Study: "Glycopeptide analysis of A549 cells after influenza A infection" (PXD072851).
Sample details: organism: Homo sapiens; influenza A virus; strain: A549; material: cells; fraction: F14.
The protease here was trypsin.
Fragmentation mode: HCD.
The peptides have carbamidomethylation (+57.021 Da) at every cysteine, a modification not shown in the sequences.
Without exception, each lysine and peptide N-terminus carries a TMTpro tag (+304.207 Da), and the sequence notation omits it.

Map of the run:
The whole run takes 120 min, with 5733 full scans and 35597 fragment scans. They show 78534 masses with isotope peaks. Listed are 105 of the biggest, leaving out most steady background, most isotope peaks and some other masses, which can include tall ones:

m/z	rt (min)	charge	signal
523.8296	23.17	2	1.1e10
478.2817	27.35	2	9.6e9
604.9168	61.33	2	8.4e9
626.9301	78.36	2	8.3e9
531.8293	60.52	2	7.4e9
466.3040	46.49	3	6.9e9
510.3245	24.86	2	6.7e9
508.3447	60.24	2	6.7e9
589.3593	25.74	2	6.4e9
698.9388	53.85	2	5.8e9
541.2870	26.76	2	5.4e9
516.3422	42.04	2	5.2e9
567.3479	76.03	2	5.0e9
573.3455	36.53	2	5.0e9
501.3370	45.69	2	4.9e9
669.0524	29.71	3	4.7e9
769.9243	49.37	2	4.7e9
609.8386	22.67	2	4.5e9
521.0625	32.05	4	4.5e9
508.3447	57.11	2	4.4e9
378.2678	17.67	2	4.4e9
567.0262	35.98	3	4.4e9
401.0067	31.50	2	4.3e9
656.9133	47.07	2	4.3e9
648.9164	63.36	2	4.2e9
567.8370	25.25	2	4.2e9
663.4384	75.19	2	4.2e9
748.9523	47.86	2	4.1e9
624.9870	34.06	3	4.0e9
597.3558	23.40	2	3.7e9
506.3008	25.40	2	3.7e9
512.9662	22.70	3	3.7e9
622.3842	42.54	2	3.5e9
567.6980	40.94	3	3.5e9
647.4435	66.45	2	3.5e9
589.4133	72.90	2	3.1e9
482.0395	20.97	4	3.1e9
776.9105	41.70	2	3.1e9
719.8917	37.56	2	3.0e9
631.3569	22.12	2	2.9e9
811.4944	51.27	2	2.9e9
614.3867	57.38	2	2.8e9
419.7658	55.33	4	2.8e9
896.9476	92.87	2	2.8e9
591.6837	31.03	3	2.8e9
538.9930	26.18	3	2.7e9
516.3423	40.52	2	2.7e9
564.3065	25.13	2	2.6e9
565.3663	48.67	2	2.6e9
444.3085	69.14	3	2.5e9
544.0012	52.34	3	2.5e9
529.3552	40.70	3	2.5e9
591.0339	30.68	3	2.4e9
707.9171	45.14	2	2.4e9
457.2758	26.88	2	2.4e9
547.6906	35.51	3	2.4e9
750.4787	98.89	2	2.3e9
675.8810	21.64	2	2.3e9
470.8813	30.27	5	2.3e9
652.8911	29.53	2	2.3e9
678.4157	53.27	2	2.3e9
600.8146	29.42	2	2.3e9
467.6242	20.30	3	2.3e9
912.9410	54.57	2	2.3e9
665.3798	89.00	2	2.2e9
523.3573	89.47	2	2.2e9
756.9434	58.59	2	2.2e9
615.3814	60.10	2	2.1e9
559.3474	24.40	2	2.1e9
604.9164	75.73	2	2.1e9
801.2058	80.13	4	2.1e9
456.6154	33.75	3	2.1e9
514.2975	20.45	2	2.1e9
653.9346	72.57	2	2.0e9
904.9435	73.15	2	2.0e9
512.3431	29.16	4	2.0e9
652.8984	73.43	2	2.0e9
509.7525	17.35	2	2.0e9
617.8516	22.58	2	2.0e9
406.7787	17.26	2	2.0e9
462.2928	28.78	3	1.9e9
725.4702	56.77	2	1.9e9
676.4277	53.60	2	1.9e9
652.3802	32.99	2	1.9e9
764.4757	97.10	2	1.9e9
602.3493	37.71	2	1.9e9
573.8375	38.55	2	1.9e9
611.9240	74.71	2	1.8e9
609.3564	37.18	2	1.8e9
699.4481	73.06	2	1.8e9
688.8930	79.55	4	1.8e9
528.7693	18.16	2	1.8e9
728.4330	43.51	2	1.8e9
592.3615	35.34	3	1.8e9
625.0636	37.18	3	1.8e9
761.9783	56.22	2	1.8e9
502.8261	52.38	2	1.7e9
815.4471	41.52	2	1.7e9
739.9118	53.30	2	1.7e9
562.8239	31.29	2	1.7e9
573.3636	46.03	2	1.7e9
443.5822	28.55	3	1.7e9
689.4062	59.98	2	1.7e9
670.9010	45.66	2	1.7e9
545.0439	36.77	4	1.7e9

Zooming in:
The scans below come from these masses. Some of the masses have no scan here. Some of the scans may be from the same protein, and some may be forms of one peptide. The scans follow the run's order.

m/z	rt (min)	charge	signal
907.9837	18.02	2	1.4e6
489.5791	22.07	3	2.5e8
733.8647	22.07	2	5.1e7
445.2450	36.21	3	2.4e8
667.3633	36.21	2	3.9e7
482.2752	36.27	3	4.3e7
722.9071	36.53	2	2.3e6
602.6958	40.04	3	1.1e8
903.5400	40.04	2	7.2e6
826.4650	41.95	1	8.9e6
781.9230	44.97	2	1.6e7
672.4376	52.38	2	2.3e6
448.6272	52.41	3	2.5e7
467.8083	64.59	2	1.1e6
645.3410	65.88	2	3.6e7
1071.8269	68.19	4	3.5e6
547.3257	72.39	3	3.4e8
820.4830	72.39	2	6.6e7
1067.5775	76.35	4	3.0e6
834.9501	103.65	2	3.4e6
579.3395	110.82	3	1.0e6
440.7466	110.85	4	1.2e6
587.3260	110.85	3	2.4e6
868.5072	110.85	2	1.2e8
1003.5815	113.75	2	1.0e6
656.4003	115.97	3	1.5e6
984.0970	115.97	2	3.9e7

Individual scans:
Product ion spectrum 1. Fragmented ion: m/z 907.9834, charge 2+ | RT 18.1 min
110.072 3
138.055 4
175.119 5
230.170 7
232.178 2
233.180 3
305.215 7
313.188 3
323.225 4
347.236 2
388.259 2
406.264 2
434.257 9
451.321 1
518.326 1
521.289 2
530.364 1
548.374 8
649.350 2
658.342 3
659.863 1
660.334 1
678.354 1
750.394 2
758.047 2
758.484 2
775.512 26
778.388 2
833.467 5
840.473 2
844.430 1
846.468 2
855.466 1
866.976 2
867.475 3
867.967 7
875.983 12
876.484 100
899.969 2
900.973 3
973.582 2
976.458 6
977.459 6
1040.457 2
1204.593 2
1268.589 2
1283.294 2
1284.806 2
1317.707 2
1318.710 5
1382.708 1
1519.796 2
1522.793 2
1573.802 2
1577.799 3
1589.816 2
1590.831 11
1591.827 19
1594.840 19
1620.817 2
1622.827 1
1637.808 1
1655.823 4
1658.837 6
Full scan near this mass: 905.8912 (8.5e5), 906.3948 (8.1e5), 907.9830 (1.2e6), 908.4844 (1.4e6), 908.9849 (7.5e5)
Top hit: ESQEM(+15.99)DARPK [0.99]
Source protein: Adaptin ear-binding coat-associated protein 1 (NECAP1, Q8NC96)
Peak assignments: y1 at 451.321; y2 at 548.374; y4 at 775.512; b1 at 434.257; b2 at 521.289; b3 at 649.350; b4 at 778.388; b6 at 1040.457; y2-H2O at 530.364; y4-NH3 at 758.484; y6-CH4SO at 973.582; y9-CH4SO at 1317.707; b6-CH4SO at 976.458; a1 at 406.264; a4 at 750.394; prec-CH4SO(2+) at 875.983; tag ion at 305.215; b6-CH4SO+i at 977.459

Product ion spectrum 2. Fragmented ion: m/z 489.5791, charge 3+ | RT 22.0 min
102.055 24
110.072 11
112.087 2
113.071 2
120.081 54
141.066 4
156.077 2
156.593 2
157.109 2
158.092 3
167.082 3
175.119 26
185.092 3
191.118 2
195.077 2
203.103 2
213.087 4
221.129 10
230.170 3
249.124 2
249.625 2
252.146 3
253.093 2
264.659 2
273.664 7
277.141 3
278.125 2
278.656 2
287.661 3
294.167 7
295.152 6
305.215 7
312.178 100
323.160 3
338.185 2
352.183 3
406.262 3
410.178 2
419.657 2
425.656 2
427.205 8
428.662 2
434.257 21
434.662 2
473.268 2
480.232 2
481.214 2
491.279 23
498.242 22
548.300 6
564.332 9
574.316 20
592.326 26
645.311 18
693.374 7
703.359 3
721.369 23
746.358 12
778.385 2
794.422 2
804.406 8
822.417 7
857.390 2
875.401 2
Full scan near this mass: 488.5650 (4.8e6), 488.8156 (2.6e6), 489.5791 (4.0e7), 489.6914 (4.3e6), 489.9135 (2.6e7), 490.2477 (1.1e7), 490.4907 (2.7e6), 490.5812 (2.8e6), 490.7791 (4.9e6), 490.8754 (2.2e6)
Top hit: EGTETFADHR [0.99]
Source protein: Talin-1 (TLN1, Q9Y490)
Peak assignments: y1 at 175.119; y2 at 312.178; y2(2+) at 156.593; y3 at 427.205; y4 at 498.242; y4(2+) at 249.625; y5 at 645.311; y5(2+) at 323.160; y6 at 746.358; y7 at 875.401; b1 at 434.257; b2 at 491.279; b3 at 592.326; b4 at 721.369; b5 at 822.417; y1-H2O at 157.109; y1-NH3 at 158.092; y2-H2O at 294.167; y2-NH3 at 295.152; y3-NH3 at 410.178; y4-H2O at 480.232; y4-NH3 at 481.214; y7-H2O at 857.390; b2-H2O at 473.268; b3-H2O at 574.316; b4-H2O at 703.359; b5-H2O at 804.406; a1 at 406.262; a3 at 564.332; a4 at 693.374; a5 at 794.422; int TF-CO at 221.129; int TF at 249.124; int DH at 253.093; Imm-E at 102.055; Imm-H at 110.072; Imm-R-NH3 at 112.087; Imm-F at 120.081; tag ion at 305.215

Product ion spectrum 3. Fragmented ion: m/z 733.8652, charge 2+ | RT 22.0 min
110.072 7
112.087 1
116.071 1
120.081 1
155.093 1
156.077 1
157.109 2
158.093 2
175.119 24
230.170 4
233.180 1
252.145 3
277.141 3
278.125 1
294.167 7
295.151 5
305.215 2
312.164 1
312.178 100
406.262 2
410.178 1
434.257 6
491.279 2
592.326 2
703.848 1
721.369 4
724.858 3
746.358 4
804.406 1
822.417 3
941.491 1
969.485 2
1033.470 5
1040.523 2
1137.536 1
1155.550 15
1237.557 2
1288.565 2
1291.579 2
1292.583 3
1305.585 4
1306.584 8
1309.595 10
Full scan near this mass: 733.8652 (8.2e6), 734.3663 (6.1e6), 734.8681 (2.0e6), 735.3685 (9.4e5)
The same neutral mass as scan 2, in a different charge state and at about the same time. Recurring here: scan 2's b1, b2, b3, b4, b5, y1, y2 and y6.
Top hit: EGTETFADHR [0.99]
Source protein: Talin-1 (TLN1, Q9Y490)
Peak assignments: y1 at 175.119; y2 at 312.178; y6 at 746.358; y9 at 1033.470; b1 at 434.257; b2 at 491.279; b3 at 592.326; b4 at 721.369; b5 at 822.417; b6 at 969.485; b7 at 1040.523; b8 at 1155.550; y1-H2O at 157.109; y1-NH3 at 158.093; y2-H2O at 294.167; y2-NH3 at 295.151; y3-NH3 at 410.178; b5-H2O at 804.406; b8-H2O at 1137.536; a1 at 406.262; a6 at 941.491; prec-H2O(2+) at 724.858; Imm-H at 110.072; Imm-R-NH3 at 112.087; Imm-F at 120.081; tag ion at 305.215

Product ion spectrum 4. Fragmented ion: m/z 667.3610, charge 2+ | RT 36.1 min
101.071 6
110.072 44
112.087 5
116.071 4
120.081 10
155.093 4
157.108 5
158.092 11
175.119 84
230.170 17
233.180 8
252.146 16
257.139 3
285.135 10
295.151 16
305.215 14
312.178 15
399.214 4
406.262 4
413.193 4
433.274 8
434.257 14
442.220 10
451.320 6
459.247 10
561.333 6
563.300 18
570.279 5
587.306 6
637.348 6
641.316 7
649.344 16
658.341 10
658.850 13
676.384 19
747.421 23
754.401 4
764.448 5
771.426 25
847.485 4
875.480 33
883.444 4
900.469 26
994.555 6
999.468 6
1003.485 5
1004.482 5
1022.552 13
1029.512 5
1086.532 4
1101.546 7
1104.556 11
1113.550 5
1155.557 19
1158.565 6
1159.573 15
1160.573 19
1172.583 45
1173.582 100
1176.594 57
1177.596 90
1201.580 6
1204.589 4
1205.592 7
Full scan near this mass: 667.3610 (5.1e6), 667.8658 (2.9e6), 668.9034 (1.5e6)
Top hit: EELAQFHR [0.99]
Source protein: NADPH--cytochrome P450 reductase (POR, P16435)
Peak assignments: y1 at 175.119; y2 at 312.178; y3 at 459.247; y4 at 587.306; y5 at 658.341; y6 at 771.426; y7 at 900.469; b1 at 434.257; b2 at 563.300; b3 at 676.384; b4 at 747.421; b5 at 875.480; b6 at 1022.552; y1-H2O at 157.108; y1-NH3 at 158.092; y2-NH3 at 295.151; y3-NH3 at 442.220; y4-NH3 at 570.279; y5-NH3 at 641.316; y6-NH3 at 754.401; y7-NH3 at 883.444; a1 at 406.262; a5 at 847.485; a6 at 994.555; prec-NH3(2+) at 658.850; int FH-CO at 257.139; int FH at 285.135; int QFH at 413.193; Imm-Q at 101.071; Imm-H at 110.072; Imm-R-NH3 at 112.087; Imm-F at 120.081; tag ion at 305.215

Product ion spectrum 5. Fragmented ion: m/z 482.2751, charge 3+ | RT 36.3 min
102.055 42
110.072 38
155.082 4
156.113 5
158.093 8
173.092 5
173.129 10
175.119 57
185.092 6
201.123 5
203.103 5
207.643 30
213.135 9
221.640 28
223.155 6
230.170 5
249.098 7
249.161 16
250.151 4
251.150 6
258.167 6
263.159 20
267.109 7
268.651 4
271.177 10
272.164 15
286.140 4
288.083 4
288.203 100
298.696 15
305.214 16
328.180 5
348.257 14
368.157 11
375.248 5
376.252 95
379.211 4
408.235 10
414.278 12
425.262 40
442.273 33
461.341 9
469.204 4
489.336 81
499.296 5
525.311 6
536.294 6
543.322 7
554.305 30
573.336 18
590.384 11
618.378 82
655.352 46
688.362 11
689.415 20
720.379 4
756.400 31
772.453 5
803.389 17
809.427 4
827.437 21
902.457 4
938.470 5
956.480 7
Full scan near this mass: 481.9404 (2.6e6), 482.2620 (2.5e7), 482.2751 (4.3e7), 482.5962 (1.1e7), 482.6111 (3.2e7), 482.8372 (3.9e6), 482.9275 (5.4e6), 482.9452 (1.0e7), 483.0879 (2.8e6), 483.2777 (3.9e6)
Top hit: ALEATTEHIR [0.99]
Source protein: Talin-1 (TLN1, Q9Y490)
Peak assignments: y1 at 175.119; y2 at 288.203; y3 at 425.262; y3(2+) at 213.135; y4 at 554.305; y5 at 655.352; y5(2+) at 328.180; y6 at 756.400; y7 at 827.437; y8 at 956.480; b1 at 376.252; b2 at 489.336; b3 at 618.378; b4 at 689.415; y1-NH3 at 158.093; y2-NH3 at 271.177; y3-NH3 at 408.235; y4-H2O at 536.294; y4-H2O(2+) at 268.651; y7-H2O at 809.427; y8-H2O at 938.470; b5-H2O at 772.453; a1 at 348.257; a2 at 461.341; a3 at 590.384; int AT-H2O at 155.082; int AT at 173.092; int TT-H2O at 185.092; int TT at 203.103; int HI-CO at 223.155; int EH-H2O at 249.098; int HI at 251.150; int EH at 267.109; int TEH at 368.157; int TTEH at 469.204; Imm-E at 102.055; Imm-H at 110.072; tag ion at 305.214
Probably mixed in: HTVDDGLDIR [z=3] - b2 at 543.322; y5 at 573.336; y6 at 688.362; y7 at 803.389; y8 at 902.457

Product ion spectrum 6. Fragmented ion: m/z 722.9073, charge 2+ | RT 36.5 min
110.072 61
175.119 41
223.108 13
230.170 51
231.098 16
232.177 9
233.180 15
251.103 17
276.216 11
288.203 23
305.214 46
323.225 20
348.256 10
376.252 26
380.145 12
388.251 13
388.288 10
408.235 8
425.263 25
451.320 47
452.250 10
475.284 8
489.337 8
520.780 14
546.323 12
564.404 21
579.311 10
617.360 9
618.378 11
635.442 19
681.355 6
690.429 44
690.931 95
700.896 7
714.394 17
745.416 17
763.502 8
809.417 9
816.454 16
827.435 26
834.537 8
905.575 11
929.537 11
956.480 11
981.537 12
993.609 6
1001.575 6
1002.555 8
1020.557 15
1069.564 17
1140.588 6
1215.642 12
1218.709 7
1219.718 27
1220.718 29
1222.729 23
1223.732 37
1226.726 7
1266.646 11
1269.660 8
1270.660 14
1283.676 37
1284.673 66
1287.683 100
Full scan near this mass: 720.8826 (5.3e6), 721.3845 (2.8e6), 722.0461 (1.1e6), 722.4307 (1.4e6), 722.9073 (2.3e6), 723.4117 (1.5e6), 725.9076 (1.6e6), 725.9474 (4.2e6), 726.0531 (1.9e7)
The same neutral mass as scan 5, at another charge and at about the same time. Recurring here: that scan's b1, b2, b3, y1, y2, y3, y7 and y8.
Top hit: ALEATTEHIR [0.99]
Source protein: Talin-1 (TLN1, Q9Y490)
Peak assignments: y1 at 175.119; y2 at 288.203; y3 at 425.263; y7 at 827.435; y8 at 956.480; y9 at 1069.564; b1 at 376.252; b2 at 489.337; b3 at 618.378; b7 at 1020.557; b8(2+) at 579.311; y3-NH3 at 408.235; a1 at 348.256; prec-NH3(2+) at 714.394; Imm-H at 110.072; tag ion at 305.214
Probably mixed in: M(+15.99)SAAQALK [z=2] - y1 at 451.320; y2 at 564.404; y3 at 635.442; b4 at 681.355; y4 at 763.502; b5 at 809.417; y5 at 834.537; y6 at 905.575

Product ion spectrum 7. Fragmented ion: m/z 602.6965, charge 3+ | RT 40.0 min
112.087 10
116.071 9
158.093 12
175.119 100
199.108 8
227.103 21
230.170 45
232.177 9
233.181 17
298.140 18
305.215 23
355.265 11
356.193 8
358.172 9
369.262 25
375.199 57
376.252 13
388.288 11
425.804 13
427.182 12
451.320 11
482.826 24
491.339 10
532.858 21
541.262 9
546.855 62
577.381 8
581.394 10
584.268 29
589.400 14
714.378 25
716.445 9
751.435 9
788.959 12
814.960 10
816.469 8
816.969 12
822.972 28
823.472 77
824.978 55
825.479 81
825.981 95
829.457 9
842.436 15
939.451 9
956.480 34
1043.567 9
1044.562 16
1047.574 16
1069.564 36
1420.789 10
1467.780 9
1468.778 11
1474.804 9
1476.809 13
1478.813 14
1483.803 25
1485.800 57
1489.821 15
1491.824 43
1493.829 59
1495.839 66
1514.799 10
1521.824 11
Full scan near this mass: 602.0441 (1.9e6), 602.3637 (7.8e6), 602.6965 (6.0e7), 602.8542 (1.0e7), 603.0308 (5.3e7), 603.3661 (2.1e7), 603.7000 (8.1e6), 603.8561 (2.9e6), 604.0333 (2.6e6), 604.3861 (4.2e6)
Top hit: KINQLPEAER [0.99]
Source protein: Transmembrane protein 126A (TMEM126A, Q9H061)
Peak assignments: y1 at 175.119; y3 at 375.199; y6 at 714.378; y7 at 842.436; y8 at 956.480; y9 at 1069.564; b1(2+) at 369.262; b2(2+) at 425.804; b3(2+) at 482.826; b4(2+) at 546.855; b7(2+) at 716.445; y1-NH3 at 158.093; y3-NH3 at 358.172; y5-NH3 at 584.268; y8-NH3 at 939.451; int PEA at 298.140; int INQ at 356.193; int PEAE at 427.182; Imm-R-NH3 at 112.087; tag ion at 305.215

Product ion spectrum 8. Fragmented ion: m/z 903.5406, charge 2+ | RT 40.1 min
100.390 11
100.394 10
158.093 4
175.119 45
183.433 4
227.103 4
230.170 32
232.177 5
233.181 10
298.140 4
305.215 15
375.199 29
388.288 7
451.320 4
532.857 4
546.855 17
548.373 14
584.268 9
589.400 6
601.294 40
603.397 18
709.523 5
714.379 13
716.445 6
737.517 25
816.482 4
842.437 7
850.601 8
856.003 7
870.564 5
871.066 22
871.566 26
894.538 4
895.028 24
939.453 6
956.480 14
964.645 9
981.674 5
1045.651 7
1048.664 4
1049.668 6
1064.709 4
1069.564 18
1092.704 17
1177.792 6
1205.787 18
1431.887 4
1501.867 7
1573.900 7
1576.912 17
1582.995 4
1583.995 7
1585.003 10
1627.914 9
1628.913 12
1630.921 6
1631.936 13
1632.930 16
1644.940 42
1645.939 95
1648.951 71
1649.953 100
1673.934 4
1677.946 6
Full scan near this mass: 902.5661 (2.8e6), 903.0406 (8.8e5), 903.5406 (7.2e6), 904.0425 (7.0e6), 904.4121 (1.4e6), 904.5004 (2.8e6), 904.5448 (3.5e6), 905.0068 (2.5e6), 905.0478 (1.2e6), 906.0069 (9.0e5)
The same neutral mass as scan 7, in a different charge state and at about the same time. Recurring here: that scan's b7(2+), y1, y3, y6, y7, y8 and y9.
Top hit: KINQLPEAER [0.99]
Source protein: Transmembrane protein 126A (TMEM126A, Q9H061)
Peak assignments: y1 at 175.119; y3 at 375.199; y5 at 601.294; y6 at 714.379; y7 at 842.437; y8 at 956.480; y9 at 1069.564; b1 at 737.517; b2 at 850.601; b3 at 964.645; b4 at 1092.704; b5 at 1205.787; b5(2+) at 603.397; b7 at 1431.887; b7(2+) at 716.445; b9(2+) at 816.482; y1-NH3 at 158.093; y5-NH3 at 584.268; y8-NH3 at 939.453; a1 at 709.523; a4 at 1064.709; a5 at 1177.792; prec-H2O(2+) at 894.538; prec-NH3(2+) at 895.028; int PEA at 298.140; tag ion at 305.215

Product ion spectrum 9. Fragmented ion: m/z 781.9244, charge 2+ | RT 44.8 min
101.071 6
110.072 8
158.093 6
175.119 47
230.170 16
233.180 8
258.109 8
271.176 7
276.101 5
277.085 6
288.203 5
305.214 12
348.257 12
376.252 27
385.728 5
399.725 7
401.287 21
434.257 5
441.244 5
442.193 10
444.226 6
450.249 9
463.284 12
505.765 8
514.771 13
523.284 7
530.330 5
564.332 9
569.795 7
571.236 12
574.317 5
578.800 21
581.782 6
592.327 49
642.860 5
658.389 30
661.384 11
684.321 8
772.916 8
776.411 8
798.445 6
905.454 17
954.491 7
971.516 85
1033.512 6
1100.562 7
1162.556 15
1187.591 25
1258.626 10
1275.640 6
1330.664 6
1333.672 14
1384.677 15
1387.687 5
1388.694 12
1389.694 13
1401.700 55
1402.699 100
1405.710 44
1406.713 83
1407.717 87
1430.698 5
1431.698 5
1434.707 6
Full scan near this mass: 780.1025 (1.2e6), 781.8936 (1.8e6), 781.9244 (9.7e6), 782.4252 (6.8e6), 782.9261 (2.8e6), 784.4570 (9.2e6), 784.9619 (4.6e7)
Top hit: ASEPSEQELLR [0.99]
Source protein: NADPH--cytochrome P450 reductase (POR, P16435)
Peak assignments: y1 at 175.119; y2 at 288.203; y3 at 401.287; y4 at 530.330; y5 at 658.389; y8 at 971.516; y9 at 1100.562; y10 at 1187.591; b1 at 376.252; b2 at 463.284; b3 at 592.327; b5 at 776.411; b6 at 905.454; b7 at 1033.512; b8 at 1162.556; b9 at 1275.640; y1-NH3 at 158.093; y2-NH3 at 271.176; y8-NH3 at 954.491; b3-H2O at 574.317; a1 at 348.257; a3 at 564.332; prec-H2O(2+) at 772.916; int PSEQ at 442.193; int PSEQE at 571.236; int PSEQEL at 684.321; Imm-Q at 101.071; tag ion at 305.214

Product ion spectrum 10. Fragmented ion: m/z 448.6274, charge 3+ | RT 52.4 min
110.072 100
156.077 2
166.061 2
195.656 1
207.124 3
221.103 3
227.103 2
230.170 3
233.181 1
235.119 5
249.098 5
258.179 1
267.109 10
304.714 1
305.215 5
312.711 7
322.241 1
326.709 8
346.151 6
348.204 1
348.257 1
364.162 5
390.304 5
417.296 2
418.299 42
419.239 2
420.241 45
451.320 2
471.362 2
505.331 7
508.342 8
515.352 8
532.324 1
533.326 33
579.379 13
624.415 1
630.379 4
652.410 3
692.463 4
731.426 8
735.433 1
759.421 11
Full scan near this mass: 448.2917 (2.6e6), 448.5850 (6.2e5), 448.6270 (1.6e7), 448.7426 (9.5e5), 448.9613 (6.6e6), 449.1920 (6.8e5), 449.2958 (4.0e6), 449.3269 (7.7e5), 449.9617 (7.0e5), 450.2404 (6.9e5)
Top hit: IPHLAGK [0.99]
Source protein: Stromal interaction molecule 1 (STIM1, Q13586)
Peak assignments: y1 at 451.320; y2 at 508.342; y3 at 579.379; y4 at 692.463; b1 at 418.299; b2 at 515.352; b3 at 652.410; b3(2+) at 326.709; a1 at 390.304; a3 at 624.415; int PH-CO at 207.124; int PH at 235.119; int PHL at 348.204; int PHLA at 419.239; Imm-H at 110.072; tag ion at 305.215

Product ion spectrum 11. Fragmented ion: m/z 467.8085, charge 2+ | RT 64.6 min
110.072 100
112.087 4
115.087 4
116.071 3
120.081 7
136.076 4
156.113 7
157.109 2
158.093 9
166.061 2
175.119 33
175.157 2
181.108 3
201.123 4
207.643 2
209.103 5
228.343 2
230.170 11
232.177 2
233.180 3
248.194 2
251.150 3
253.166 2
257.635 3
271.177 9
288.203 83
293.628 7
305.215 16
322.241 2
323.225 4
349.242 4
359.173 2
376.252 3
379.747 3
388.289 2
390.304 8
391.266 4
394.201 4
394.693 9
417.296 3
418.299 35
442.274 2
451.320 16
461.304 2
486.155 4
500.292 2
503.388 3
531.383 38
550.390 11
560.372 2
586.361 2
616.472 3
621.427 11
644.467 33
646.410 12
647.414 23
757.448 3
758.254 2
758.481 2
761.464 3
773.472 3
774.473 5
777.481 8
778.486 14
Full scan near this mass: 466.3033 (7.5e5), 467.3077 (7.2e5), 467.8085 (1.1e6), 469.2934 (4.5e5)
Top hit: none found

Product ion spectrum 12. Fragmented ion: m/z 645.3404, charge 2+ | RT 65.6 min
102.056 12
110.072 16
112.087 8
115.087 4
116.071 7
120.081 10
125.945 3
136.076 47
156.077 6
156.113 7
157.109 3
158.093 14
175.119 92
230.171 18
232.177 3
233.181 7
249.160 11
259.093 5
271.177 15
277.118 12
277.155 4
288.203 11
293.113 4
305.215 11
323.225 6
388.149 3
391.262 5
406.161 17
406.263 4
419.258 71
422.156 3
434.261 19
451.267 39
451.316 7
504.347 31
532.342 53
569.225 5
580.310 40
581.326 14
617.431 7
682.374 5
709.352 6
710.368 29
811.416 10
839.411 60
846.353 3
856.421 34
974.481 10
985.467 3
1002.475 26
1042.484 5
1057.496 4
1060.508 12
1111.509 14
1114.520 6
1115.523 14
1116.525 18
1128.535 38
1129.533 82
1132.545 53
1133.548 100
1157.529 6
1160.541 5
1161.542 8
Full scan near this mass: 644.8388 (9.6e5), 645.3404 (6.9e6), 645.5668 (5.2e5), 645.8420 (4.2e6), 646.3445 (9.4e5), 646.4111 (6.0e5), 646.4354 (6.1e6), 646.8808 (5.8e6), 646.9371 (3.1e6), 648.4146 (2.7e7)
Top hit: EFEEYIR [0.99]
Source protein: Transcription elongation regulator 1 (TCERG1, O14776)
Peak assignments: y1 at 175.119; y2 at 288.203; y3 at 451.267; y4 at 580.310; y5 at 709.352; y6 at 856.421; b1 at 434.261; b2 at 581.326; b3 at 710.368; b4 at 839.411; b5 at 1002.475; y1-H2O at 157.109; y1-NH3 at 158.093; y2-NH3 at 271.177; a1 at 406.263; a3 at 682.374; a4 at 811.416; a5 at 974.481; int FEE-H2O at 388.149; int FEE at 406.161; int EEY at 422.156; int FEEY at 569.225; Imm-E at 102.056; Imm-R-NH3 at 112.087; Imm-F at 120.081; Imm-Y at 136.076; tag ion at 305.215

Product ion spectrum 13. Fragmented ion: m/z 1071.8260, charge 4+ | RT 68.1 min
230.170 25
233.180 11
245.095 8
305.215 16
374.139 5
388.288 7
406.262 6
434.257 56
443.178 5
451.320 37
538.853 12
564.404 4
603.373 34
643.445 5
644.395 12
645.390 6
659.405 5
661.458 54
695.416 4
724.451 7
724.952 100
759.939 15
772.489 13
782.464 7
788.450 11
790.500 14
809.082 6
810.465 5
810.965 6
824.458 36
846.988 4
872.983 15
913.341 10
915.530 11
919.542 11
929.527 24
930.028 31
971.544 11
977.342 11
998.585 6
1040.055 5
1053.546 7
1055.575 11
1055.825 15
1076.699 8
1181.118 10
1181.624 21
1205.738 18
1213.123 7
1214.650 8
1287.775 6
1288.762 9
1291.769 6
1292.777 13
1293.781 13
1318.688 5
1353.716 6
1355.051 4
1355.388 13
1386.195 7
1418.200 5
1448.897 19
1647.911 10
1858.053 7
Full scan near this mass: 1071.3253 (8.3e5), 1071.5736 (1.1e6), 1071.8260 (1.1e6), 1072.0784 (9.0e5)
Top hit: EPIKEPSEEPLPM(+15.99)ETEEEDPKEEPIK at M+2 [0.98]
Source protein: Transcription elongation regulator 1 (TCERG1, O14776)
Peak assignments: y1 at 451.320; y2 at 564.404; y3 at 661.458; y4 at 790.500; y5 at 919.542; y7 at 1448.897; y7(2+) at 724.952; y8(2+) at 782.464; y9(2+) at 846.988; y15(2+) at 1213.123; y15(3+) at 809.082; b1 at 434.257; b3 at 644.395; b4 at 1076.699; b4(2+) at 538.853; b5 at 1205.738; b5(2+) at 603.373; b7(2+) at 695.416; b8(2+) at 759.939; b9 at 1647.911; b9(2+) at 824.458; b10(2+) at 872.983; b11 at 1858.053; b11(2+) at 929.527; y3-H2O at 643.445; y4-H2O at 772.489; y15-CH4SO(2+) at 1181.118; a1 at 406.262; int PM(+15.99) at 245.095; int PM(+15.99)E at 374.139; int EPSE at 443.178; int DPK at 645.390; int KEP at 659.405; int PKEE at 788.450; int PKEEPI at 998.585; tag ion at 305.215; b11(2+)+i at 930.028; y15-CH4SO(2+)+i at 1181.624

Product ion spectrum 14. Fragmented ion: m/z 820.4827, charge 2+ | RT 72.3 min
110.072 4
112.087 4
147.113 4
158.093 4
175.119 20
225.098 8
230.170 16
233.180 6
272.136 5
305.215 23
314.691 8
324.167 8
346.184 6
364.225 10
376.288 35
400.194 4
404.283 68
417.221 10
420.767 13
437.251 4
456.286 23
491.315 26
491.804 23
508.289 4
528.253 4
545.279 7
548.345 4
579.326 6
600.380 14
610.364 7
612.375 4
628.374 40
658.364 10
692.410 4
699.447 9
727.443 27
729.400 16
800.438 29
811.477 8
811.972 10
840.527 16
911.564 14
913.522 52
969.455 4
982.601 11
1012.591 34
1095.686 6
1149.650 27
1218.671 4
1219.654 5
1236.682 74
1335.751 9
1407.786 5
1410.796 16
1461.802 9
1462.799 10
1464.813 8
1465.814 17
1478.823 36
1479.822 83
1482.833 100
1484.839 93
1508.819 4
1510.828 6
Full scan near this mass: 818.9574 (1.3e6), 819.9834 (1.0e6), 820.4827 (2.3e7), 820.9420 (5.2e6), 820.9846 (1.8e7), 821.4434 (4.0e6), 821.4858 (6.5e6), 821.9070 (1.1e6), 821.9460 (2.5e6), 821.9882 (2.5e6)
Top hit: VSHVLAALQAGNR [0.99]
Source protein: Talin-1 (TLN1, Q9Y490)
Peak assignments: y1 at 175.119; y3 at 346.184; y4 at 417.221; y5 at 545.279; y6 at 658.364; y7 at 729.400; y8 at 800.438; y9 at 913.522; y10 at 1012.591; y11 at 1149.650; y12 at 1236.682; b1 at 404.283; b2 at 491.315; b3 at 628.374; b4 at 727.443; b5 at 840.527; b6 at 911.564; b6(2+) at 456.286; b7 at 982.601; b7(2+) at 491.804; b8 at 1095.686; b8(2+) at 548.345; b9(2+) at 612.375; y1-NH3 at 158.093; y2-NH3 at 272.136; y4-NH3 at 400.194; y5-NH3 at 528.253; y12-H2O at 1218.671; y12-NH3 at 1219.654; b3-H2O at 610.364; a1 at 376.288; a3 at 600.380; a4 at 699.447; prec-H2O(2+) at 811.477; prec-NH3(2+) at 811.972; int SH at 225.098; int SHV at 324.167; int SHVL at 437.251; Imm-H at 110.072; Imm-R-NH3 at 112.087; tag ion at 305.215

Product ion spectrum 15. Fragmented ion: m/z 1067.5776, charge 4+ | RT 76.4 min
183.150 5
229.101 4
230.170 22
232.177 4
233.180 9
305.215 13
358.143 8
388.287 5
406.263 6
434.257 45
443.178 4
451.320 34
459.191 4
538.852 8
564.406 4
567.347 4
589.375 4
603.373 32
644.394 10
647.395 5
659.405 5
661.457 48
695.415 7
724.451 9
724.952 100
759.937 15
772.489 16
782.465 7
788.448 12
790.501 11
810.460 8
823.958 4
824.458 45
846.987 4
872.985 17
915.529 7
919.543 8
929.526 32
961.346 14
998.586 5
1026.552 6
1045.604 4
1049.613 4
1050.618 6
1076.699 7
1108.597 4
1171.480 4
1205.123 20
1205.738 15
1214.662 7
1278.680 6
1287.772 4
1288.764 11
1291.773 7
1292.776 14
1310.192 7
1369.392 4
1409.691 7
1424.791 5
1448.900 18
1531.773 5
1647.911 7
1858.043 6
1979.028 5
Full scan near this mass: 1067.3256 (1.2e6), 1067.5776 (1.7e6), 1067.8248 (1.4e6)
Top hit: EPIKEPSEEPLPMETEEEDPKEEPIK at M+1 [0.99]
Source protein: Transcription elongation regulator 1 (TCERG1, O14776)
Peak assignments: y1 at 451.320; y2 at 564.406; y3 at 661.457; y4 at 790.501; y5 at 919.543; y7 at 1448.900; y7(2+) at 724.952; y8(2+) at 782.465; y9(2+) at 846.987; y12(2+) at 1026.552; y15(2+) at 1205.123; y17(2+) at 1310.192; b1 at 434.257; b3 at 644.394; b4 at 1076.699; b4(2+) at 538.852; b5 at 1205.738; b5(2+) at 603.373; b7(2+) at 695.415; b8(2+) at 759.937; b9 at 1647.911; b9(2+) at 824.458; b10(2+) at 872.985; b11 at 1858.043; b11(2+) at 929.526; b19(2+) at 1409.691; y4-H2O at 772.489; a1 at 406.263; int PM at 229.101; int PME at 358.143; int EPSE at 443.178; int PMET at 459.191; int KEP at 659.405; int PKEE at 788.448; int PKEEPI at 998.586; tag ion at 305.215

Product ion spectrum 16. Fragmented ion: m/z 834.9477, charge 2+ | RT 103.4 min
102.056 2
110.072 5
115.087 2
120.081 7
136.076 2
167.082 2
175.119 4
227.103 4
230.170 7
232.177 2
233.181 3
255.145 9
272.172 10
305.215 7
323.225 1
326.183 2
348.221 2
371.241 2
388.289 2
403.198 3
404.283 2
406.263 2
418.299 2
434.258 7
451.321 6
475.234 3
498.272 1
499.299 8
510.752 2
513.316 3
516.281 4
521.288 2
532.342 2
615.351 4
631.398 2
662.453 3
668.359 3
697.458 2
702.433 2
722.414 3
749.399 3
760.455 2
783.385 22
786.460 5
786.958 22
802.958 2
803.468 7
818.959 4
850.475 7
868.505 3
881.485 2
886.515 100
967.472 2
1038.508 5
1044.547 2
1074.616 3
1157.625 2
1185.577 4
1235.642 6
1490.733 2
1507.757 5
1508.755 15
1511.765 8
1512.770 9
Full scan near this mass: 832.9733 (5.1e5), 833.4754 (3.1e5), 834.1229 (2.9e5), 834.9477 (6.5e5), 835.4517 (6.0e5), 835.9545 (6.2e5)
Top hit: ESFDPSAFLVPR [0.99]
Source protein: Ubiquitin carboxyl-terminal hydrolase 6 (USP6, P35125) (or a close relative)
Peak assignments: y1 at 175.119; y2 at 272.172; y3 at 371.241; y5 at 631.398; y6 at 702.433; y8 at 886.515; y11 at 1235.642; b1 at 434.258; b2 at 521.288; b3 at 668.359; b4 at 783.385; b6 at 967.472; b7 at 1038.508; b8 at 1185.577; y2-NH3 at 255.145; y8-H2O at 868.505; a1 at 406.263; int PSAF at 403.198; int PSAFL at 516.281; int PSAFLV at 615.351; Imm-E at 102.056; Imm-F at 120.081; tag ion at 305.215

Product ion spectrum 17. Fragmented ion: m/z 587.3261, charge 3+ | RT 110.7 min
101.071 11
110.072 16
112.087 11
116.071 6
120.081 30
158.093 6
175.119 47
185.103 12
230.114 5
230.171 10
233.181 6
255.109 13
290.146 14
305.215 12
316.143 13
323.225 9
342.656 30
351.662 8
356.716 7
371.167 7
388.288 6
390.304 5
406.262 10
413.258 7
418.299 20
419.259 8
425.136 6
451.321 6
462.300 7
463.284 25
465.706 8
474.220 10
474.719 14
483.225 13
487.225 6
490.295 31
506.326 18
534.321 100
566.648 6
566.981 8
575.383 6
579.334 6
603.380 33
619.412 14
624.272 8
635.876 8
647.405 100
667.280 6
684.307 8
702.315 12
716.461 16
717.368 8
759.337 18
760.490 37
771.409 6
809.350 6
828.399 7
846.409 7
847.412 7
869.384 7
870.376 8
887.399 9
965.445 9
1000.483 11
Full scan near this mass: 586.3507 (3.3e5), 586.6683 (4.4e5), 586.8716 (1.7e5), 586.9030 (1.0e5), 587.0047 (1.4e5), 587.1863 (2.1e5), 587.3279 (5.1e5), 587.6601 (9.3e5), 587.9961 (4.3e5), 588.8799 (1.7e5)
Top hit: TGALLLQGFIQDR + an aluminium ion in place of three protons (+23.958 Da) (site open) [0.90]
Source protein: Apoptosis regulator BAX (BAX, Q07812)
Peak assignments: y1 at 175.119; y5 at 702.315; y5(2+) at 351.662; y6 at 759.337; y7 at 887.399; y8 at 1000.483; b1 at 406.262; b2 at 463.284; b3 at 534.321; b4 at 647.405; b5 at 760.490; y1-NH3 at 158.093; y3-NH3 at 425.136; y5-H2O at 684.307; y5-H2O(2+) at 342.656; y6-H2O(2+) at 371.167; y7-H2O at 869.384; y7-NH3 at 870.376; a3 at 506.326; a4 at 619.412; Imm-Q at 101.071; Imm-R-NH3 at 112.087; Imm-F at 120.081; tag ion at 305.215

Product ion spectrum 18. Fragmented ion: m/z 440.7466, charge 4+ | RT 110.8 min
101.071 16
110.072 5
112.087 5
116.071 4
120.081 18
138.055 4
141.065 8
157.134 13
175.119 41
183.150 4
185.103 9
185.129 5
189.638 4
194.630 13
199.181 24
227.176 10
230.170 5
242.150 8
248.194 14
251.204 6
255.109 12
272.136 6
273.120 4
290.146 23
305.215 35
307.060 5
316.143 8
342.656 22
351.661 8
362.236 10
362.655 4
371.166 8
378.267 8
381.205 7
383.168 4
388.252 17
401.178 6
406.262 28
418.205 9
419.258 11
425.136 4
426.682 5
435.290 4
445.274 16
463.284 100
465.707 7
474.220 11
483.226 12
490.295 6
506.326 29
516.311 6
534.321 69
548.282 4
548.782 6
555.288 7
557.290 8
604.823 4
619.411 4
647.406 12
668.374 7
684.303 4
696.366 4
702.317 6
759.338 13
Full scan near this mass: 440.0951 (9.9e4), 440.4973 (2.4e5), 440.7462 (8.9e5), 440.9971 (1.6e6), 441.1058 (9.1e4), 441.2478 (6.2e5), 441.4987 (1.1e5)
The same neutral mass and time as scan 17, whose b2, b3, b4, y5, y5(2+) and y6 recur. So this is probably the same peptide, though this scan can't settle it alone.
Top hit: no peptide assigned

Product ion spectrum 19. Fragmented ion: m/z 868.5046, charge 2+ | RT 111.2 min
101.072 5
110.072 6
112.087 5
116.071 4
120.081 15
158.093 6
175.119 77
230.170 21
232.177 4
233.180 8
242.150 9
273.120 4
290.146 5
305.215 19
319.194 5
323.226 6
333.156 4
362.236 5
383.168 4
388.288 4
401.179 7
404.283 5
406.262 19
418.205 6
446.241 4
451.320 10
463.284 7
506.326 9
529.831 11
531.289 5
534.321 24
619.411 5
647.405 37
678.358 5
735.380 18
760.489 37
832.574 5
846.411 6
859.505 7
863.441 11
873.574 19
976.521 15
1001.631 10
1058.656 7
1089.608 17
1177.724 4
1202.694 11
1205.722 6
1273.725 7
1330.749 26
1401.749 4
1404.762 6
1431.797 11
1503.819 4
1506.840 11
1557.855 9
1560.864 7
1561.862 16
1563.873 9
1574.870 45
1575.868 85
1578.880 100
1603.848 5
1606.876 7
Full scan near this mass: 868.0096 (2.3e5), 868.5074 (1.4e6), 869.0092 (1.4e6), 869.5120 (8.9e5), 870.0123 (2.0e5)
Compared with scan 17, this peptide measures about 23.96 Da lighter. Shared peaks include that scan's b1, b2, b3, b4, b5 and y1. Moved by the same mass: scan 17's y5 to 678.358, y6 to 735.380, y7 to 863.441, y8 to 976.521.
Top hit: TGALLLQGFIQDR [0.99]
Source protein: Apoptosis regulator BAX (BAX, Q07812)
Peak assignments: y1 at 175.119; y2 at 290.146; y3 at 418.205; y4 at 531.289; y5 at 678.358; y6 at 735.380; y7 at 863.441; y8 at 976.521; y9 at 1089.608; y10 at 1202.694; y11 at 1273.725; y12 at 1330.749; b1 at 406.262; b2 at 463.284; b3 at 534.321; b4 at 647.405; b5 at 760.489; b6 at 873.574; b7 at 1001.631; b8 at 1058.656; b9 at 1205.722; y1-NH3 at 158.093; y2-NH3 at 273.120; y3-NH3 at 401.179; y7-NH3 at 846.411; a3 at 506.326; a4 at 619.411; a9 at 1177.724; prec-H2O(2+) at 859.505; int LQ at 242.150; int QGF at 333.156; int LQGF at 446.241; Imm-Q at 101.072; Imm-R-NH3 at 112.087; Imm-F at 120.081; tag ion at 305.215

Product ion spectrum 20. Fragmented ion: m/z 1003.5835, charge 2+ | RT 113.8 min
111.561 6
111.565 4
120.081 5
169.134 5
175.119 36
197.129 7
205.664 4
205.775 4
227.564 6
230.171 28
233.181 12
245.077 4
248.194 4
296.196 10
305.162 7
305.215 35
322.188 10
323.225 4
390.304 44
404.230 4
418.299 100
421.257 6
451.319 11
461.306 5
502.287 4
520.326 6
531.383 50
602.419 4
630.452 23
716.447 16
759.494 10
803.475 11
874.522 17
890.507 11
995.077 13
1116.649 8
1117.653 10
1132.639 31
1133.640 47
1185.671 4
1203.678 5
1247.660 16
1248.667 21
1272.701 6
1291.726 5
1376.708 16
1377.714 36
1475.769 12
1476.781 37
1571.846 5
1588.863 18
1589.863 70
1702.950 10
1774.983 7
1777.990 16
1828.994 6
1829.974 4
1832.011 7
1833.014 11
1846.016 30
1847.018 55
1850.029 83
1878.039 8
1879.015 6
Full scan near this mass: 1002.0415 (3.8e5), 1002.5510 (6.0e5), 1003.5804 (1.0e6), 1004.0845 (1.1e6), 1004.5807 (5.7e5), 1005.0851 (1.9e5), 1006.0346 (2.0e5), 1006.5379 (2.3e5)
Top hit: ILVEDELSSPVVVFR [0.99]
Source protein: Pyridoxal-dependent decarboxylase domain-containing protein 1 (PDXDC1, Q6P996) (or a close relative)
Peak assignments: y1 at 175.119; y2 at 322.188; y3 at 421.257; y4 at 520.326; y6 at 716.447; y7 at 803.475; y8 at 890.507; y10 at 1132.639; y11 at 1247.660; y12 at 1376.708; y13 at 1475.769; y14 at 1588.863; b1 at 418.299; b2 at 531.383; b3 at 630.452; b4 at 759.494; b5 at 874.522; b7 at 1116.649; b8 at 1203.678; y2-NH3 at 305.162; y3-NH3 at 404.230; y14-NH3 at 1571.846; b8-H2O at 1185.671; b9-H2O at 1272.701; a1 at 390.304; int PV-CO at 169.134; int PV at 197.129; int ED at 245.077; int PVV at 296.196; Imm-F at 120.081; tag ion at 305.215; b7+i at 1117.653; y11+i at 1248.667

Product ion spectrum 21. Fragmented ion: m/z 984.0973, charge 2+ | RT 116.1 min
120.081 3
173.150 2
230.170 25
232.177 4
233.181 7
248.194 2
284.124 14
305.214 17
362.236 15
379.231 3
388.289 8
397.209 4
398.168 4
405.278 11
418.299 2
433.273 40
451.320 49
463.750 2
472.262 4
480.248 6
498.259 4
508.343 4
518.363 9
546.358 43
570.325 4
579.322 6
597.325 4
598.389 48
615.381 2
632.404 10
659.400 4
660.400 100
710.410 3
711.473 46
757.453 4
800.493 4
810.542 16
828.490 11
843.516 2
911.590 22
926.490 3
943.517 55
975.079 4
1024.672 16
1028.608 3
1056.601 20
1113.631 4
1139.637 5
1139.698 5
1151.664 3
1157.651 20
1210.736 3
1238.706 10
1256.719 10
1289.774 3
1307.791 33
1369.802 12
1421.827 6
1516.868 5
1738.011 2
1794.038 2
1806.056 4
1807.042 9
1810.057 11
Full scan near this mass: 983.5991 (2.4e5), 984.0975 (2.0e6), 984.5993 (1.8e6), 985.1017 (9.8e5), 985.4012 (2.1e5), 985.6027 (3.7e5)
Top hit: GALNPADITVLFK [0.99]
Source protein: Negative elongation factor C/D (NELFCD, Q8IXH7)
Peak assignments: y1 at 451.320; y2 at 598.389; y3 at 711.473; y4 at 810.542; y5 at 911.590; y6 at 1024.672; y7 at 1139.698; y8 at 1210.736; y9 at 1307.791; y10 at 1421.827; b1 at 362.236; b2 at 433.273; b3 at 546.358; b4 at 660.400; b5 at 757.453; b6 at 828.490; b7 at 943.517; b8 at 1056.601; b9 at 1157.651; b10 at 1256.719; b11 at 1369.802; b12 at 1516.868; y9-H2O at 1289.774; b7-NH3 at 926.490; b9-H2O at 1139.637; b10-H2O at 1238.706; a2 at 405.278; a3 at 518.363; a4 at 632.404; a6 at 800.493; a8 at 1028.608; int PAD at 284.124; int PADI at 397.209; int NPAD at 398.168; int PADIT at 498.259; int PADITV at 597.325; Imm-F at 120.081; tag ion at 305.214

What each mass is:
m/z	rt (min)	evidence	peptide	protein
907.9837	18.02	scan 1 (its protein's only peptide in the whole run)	ESQEM(+15.99)DARPK	NECAP1 (rests on one peptide)
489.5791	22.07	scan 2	EGTETFADHR	TLN1
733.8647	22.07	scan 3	EGTETFADHR	TLN1
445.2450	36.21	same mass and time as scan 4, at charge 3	EELAQFHR	POR
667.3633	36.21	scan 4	EELAQFHR	POR
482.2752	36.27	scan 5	ALEATTEHIR	TLN1
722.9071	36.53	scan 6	ALEATTEHIR	TLN1
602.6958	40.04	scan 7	KINQLPEAER	TMEM126A
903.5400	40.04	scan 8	KINQLPEAER	TMEM126A
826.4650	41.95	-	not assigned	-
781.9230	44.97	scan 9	ASEPSEQELLR	POR
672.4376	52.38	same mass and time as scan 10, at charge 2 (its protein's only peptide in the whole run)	IPHLAGK	STIM1 (rests on one peptide)
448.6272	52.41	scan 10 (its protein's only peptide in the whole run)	IPHLAGK	STIM1 (rests on one peptide)
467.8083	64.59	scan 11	not assigned	-
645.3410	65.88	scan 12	EFEEYIR	TCERG1
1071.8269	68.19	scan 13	EPIKEPSEEPLPM(+15.99)ETEEEDPKEEPIK at M+2	TCERG1
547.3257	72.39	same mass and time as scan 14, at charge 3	VSHVLAALQAGNR	TLN1
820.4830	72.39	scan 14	VSHVLAALQAGNR	TLN1
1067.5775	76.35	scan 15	EPIKEPSEEPLPMETEEEDPKEEPIK at M+1	TCERG1
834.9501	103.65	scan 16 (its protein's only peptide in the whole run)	ESFDPSAFLVPR	USP6 (or a close relative) (rests on one peptide)
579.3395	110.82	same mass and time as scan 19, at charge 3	TGALLLQGFIQDR	BAX
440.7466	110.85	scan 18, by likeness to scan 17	TGALLLQGFIQDR and an aluminium ion in place of three protons (+23.958 Da), position not fixed by the fragments	BAX
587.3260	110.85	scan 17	TGALLLQGFIQDR plus an aluminium ion in place of three protons (+23.958 Da), site not determined	BAX
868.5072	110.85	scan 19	TGALLLQGFIQDR	BAX
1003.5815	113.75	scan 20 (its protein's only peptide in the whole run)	ILVEDELSSPVVVFR	PDXDC1 (or a close relative) (rests on one peptide)
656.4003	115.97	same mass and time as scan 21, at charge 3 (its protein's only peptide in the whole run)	GALNPADITVLFK	NELFCD (rests on one peptide)
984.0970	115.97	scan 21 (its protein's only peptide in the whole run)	GALNPADITVLFK	NELFCD (rests on one peptide)

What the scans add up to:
- Scans 2, 3, 5, 6 and 14: 3 peptides of Talin-1 (TLN1, Q9Y490). These scans cover residues 1961-1973, 2007-2016 and 2145-2154 of its 2541 residues.
- Scans 4 and 9: 2 peptides of NADPH--cytochrome P450 reductase (POR, P16435). These scans cover residues 393-403 and 577-584 of its 677 residues.
- Scans 12, 13 and 15: 2 peptides of Transcription elongation regulator 1 (TCERG1, O14776). These scans cover residues 475-500 and 1003-1009 of its 1098 residues.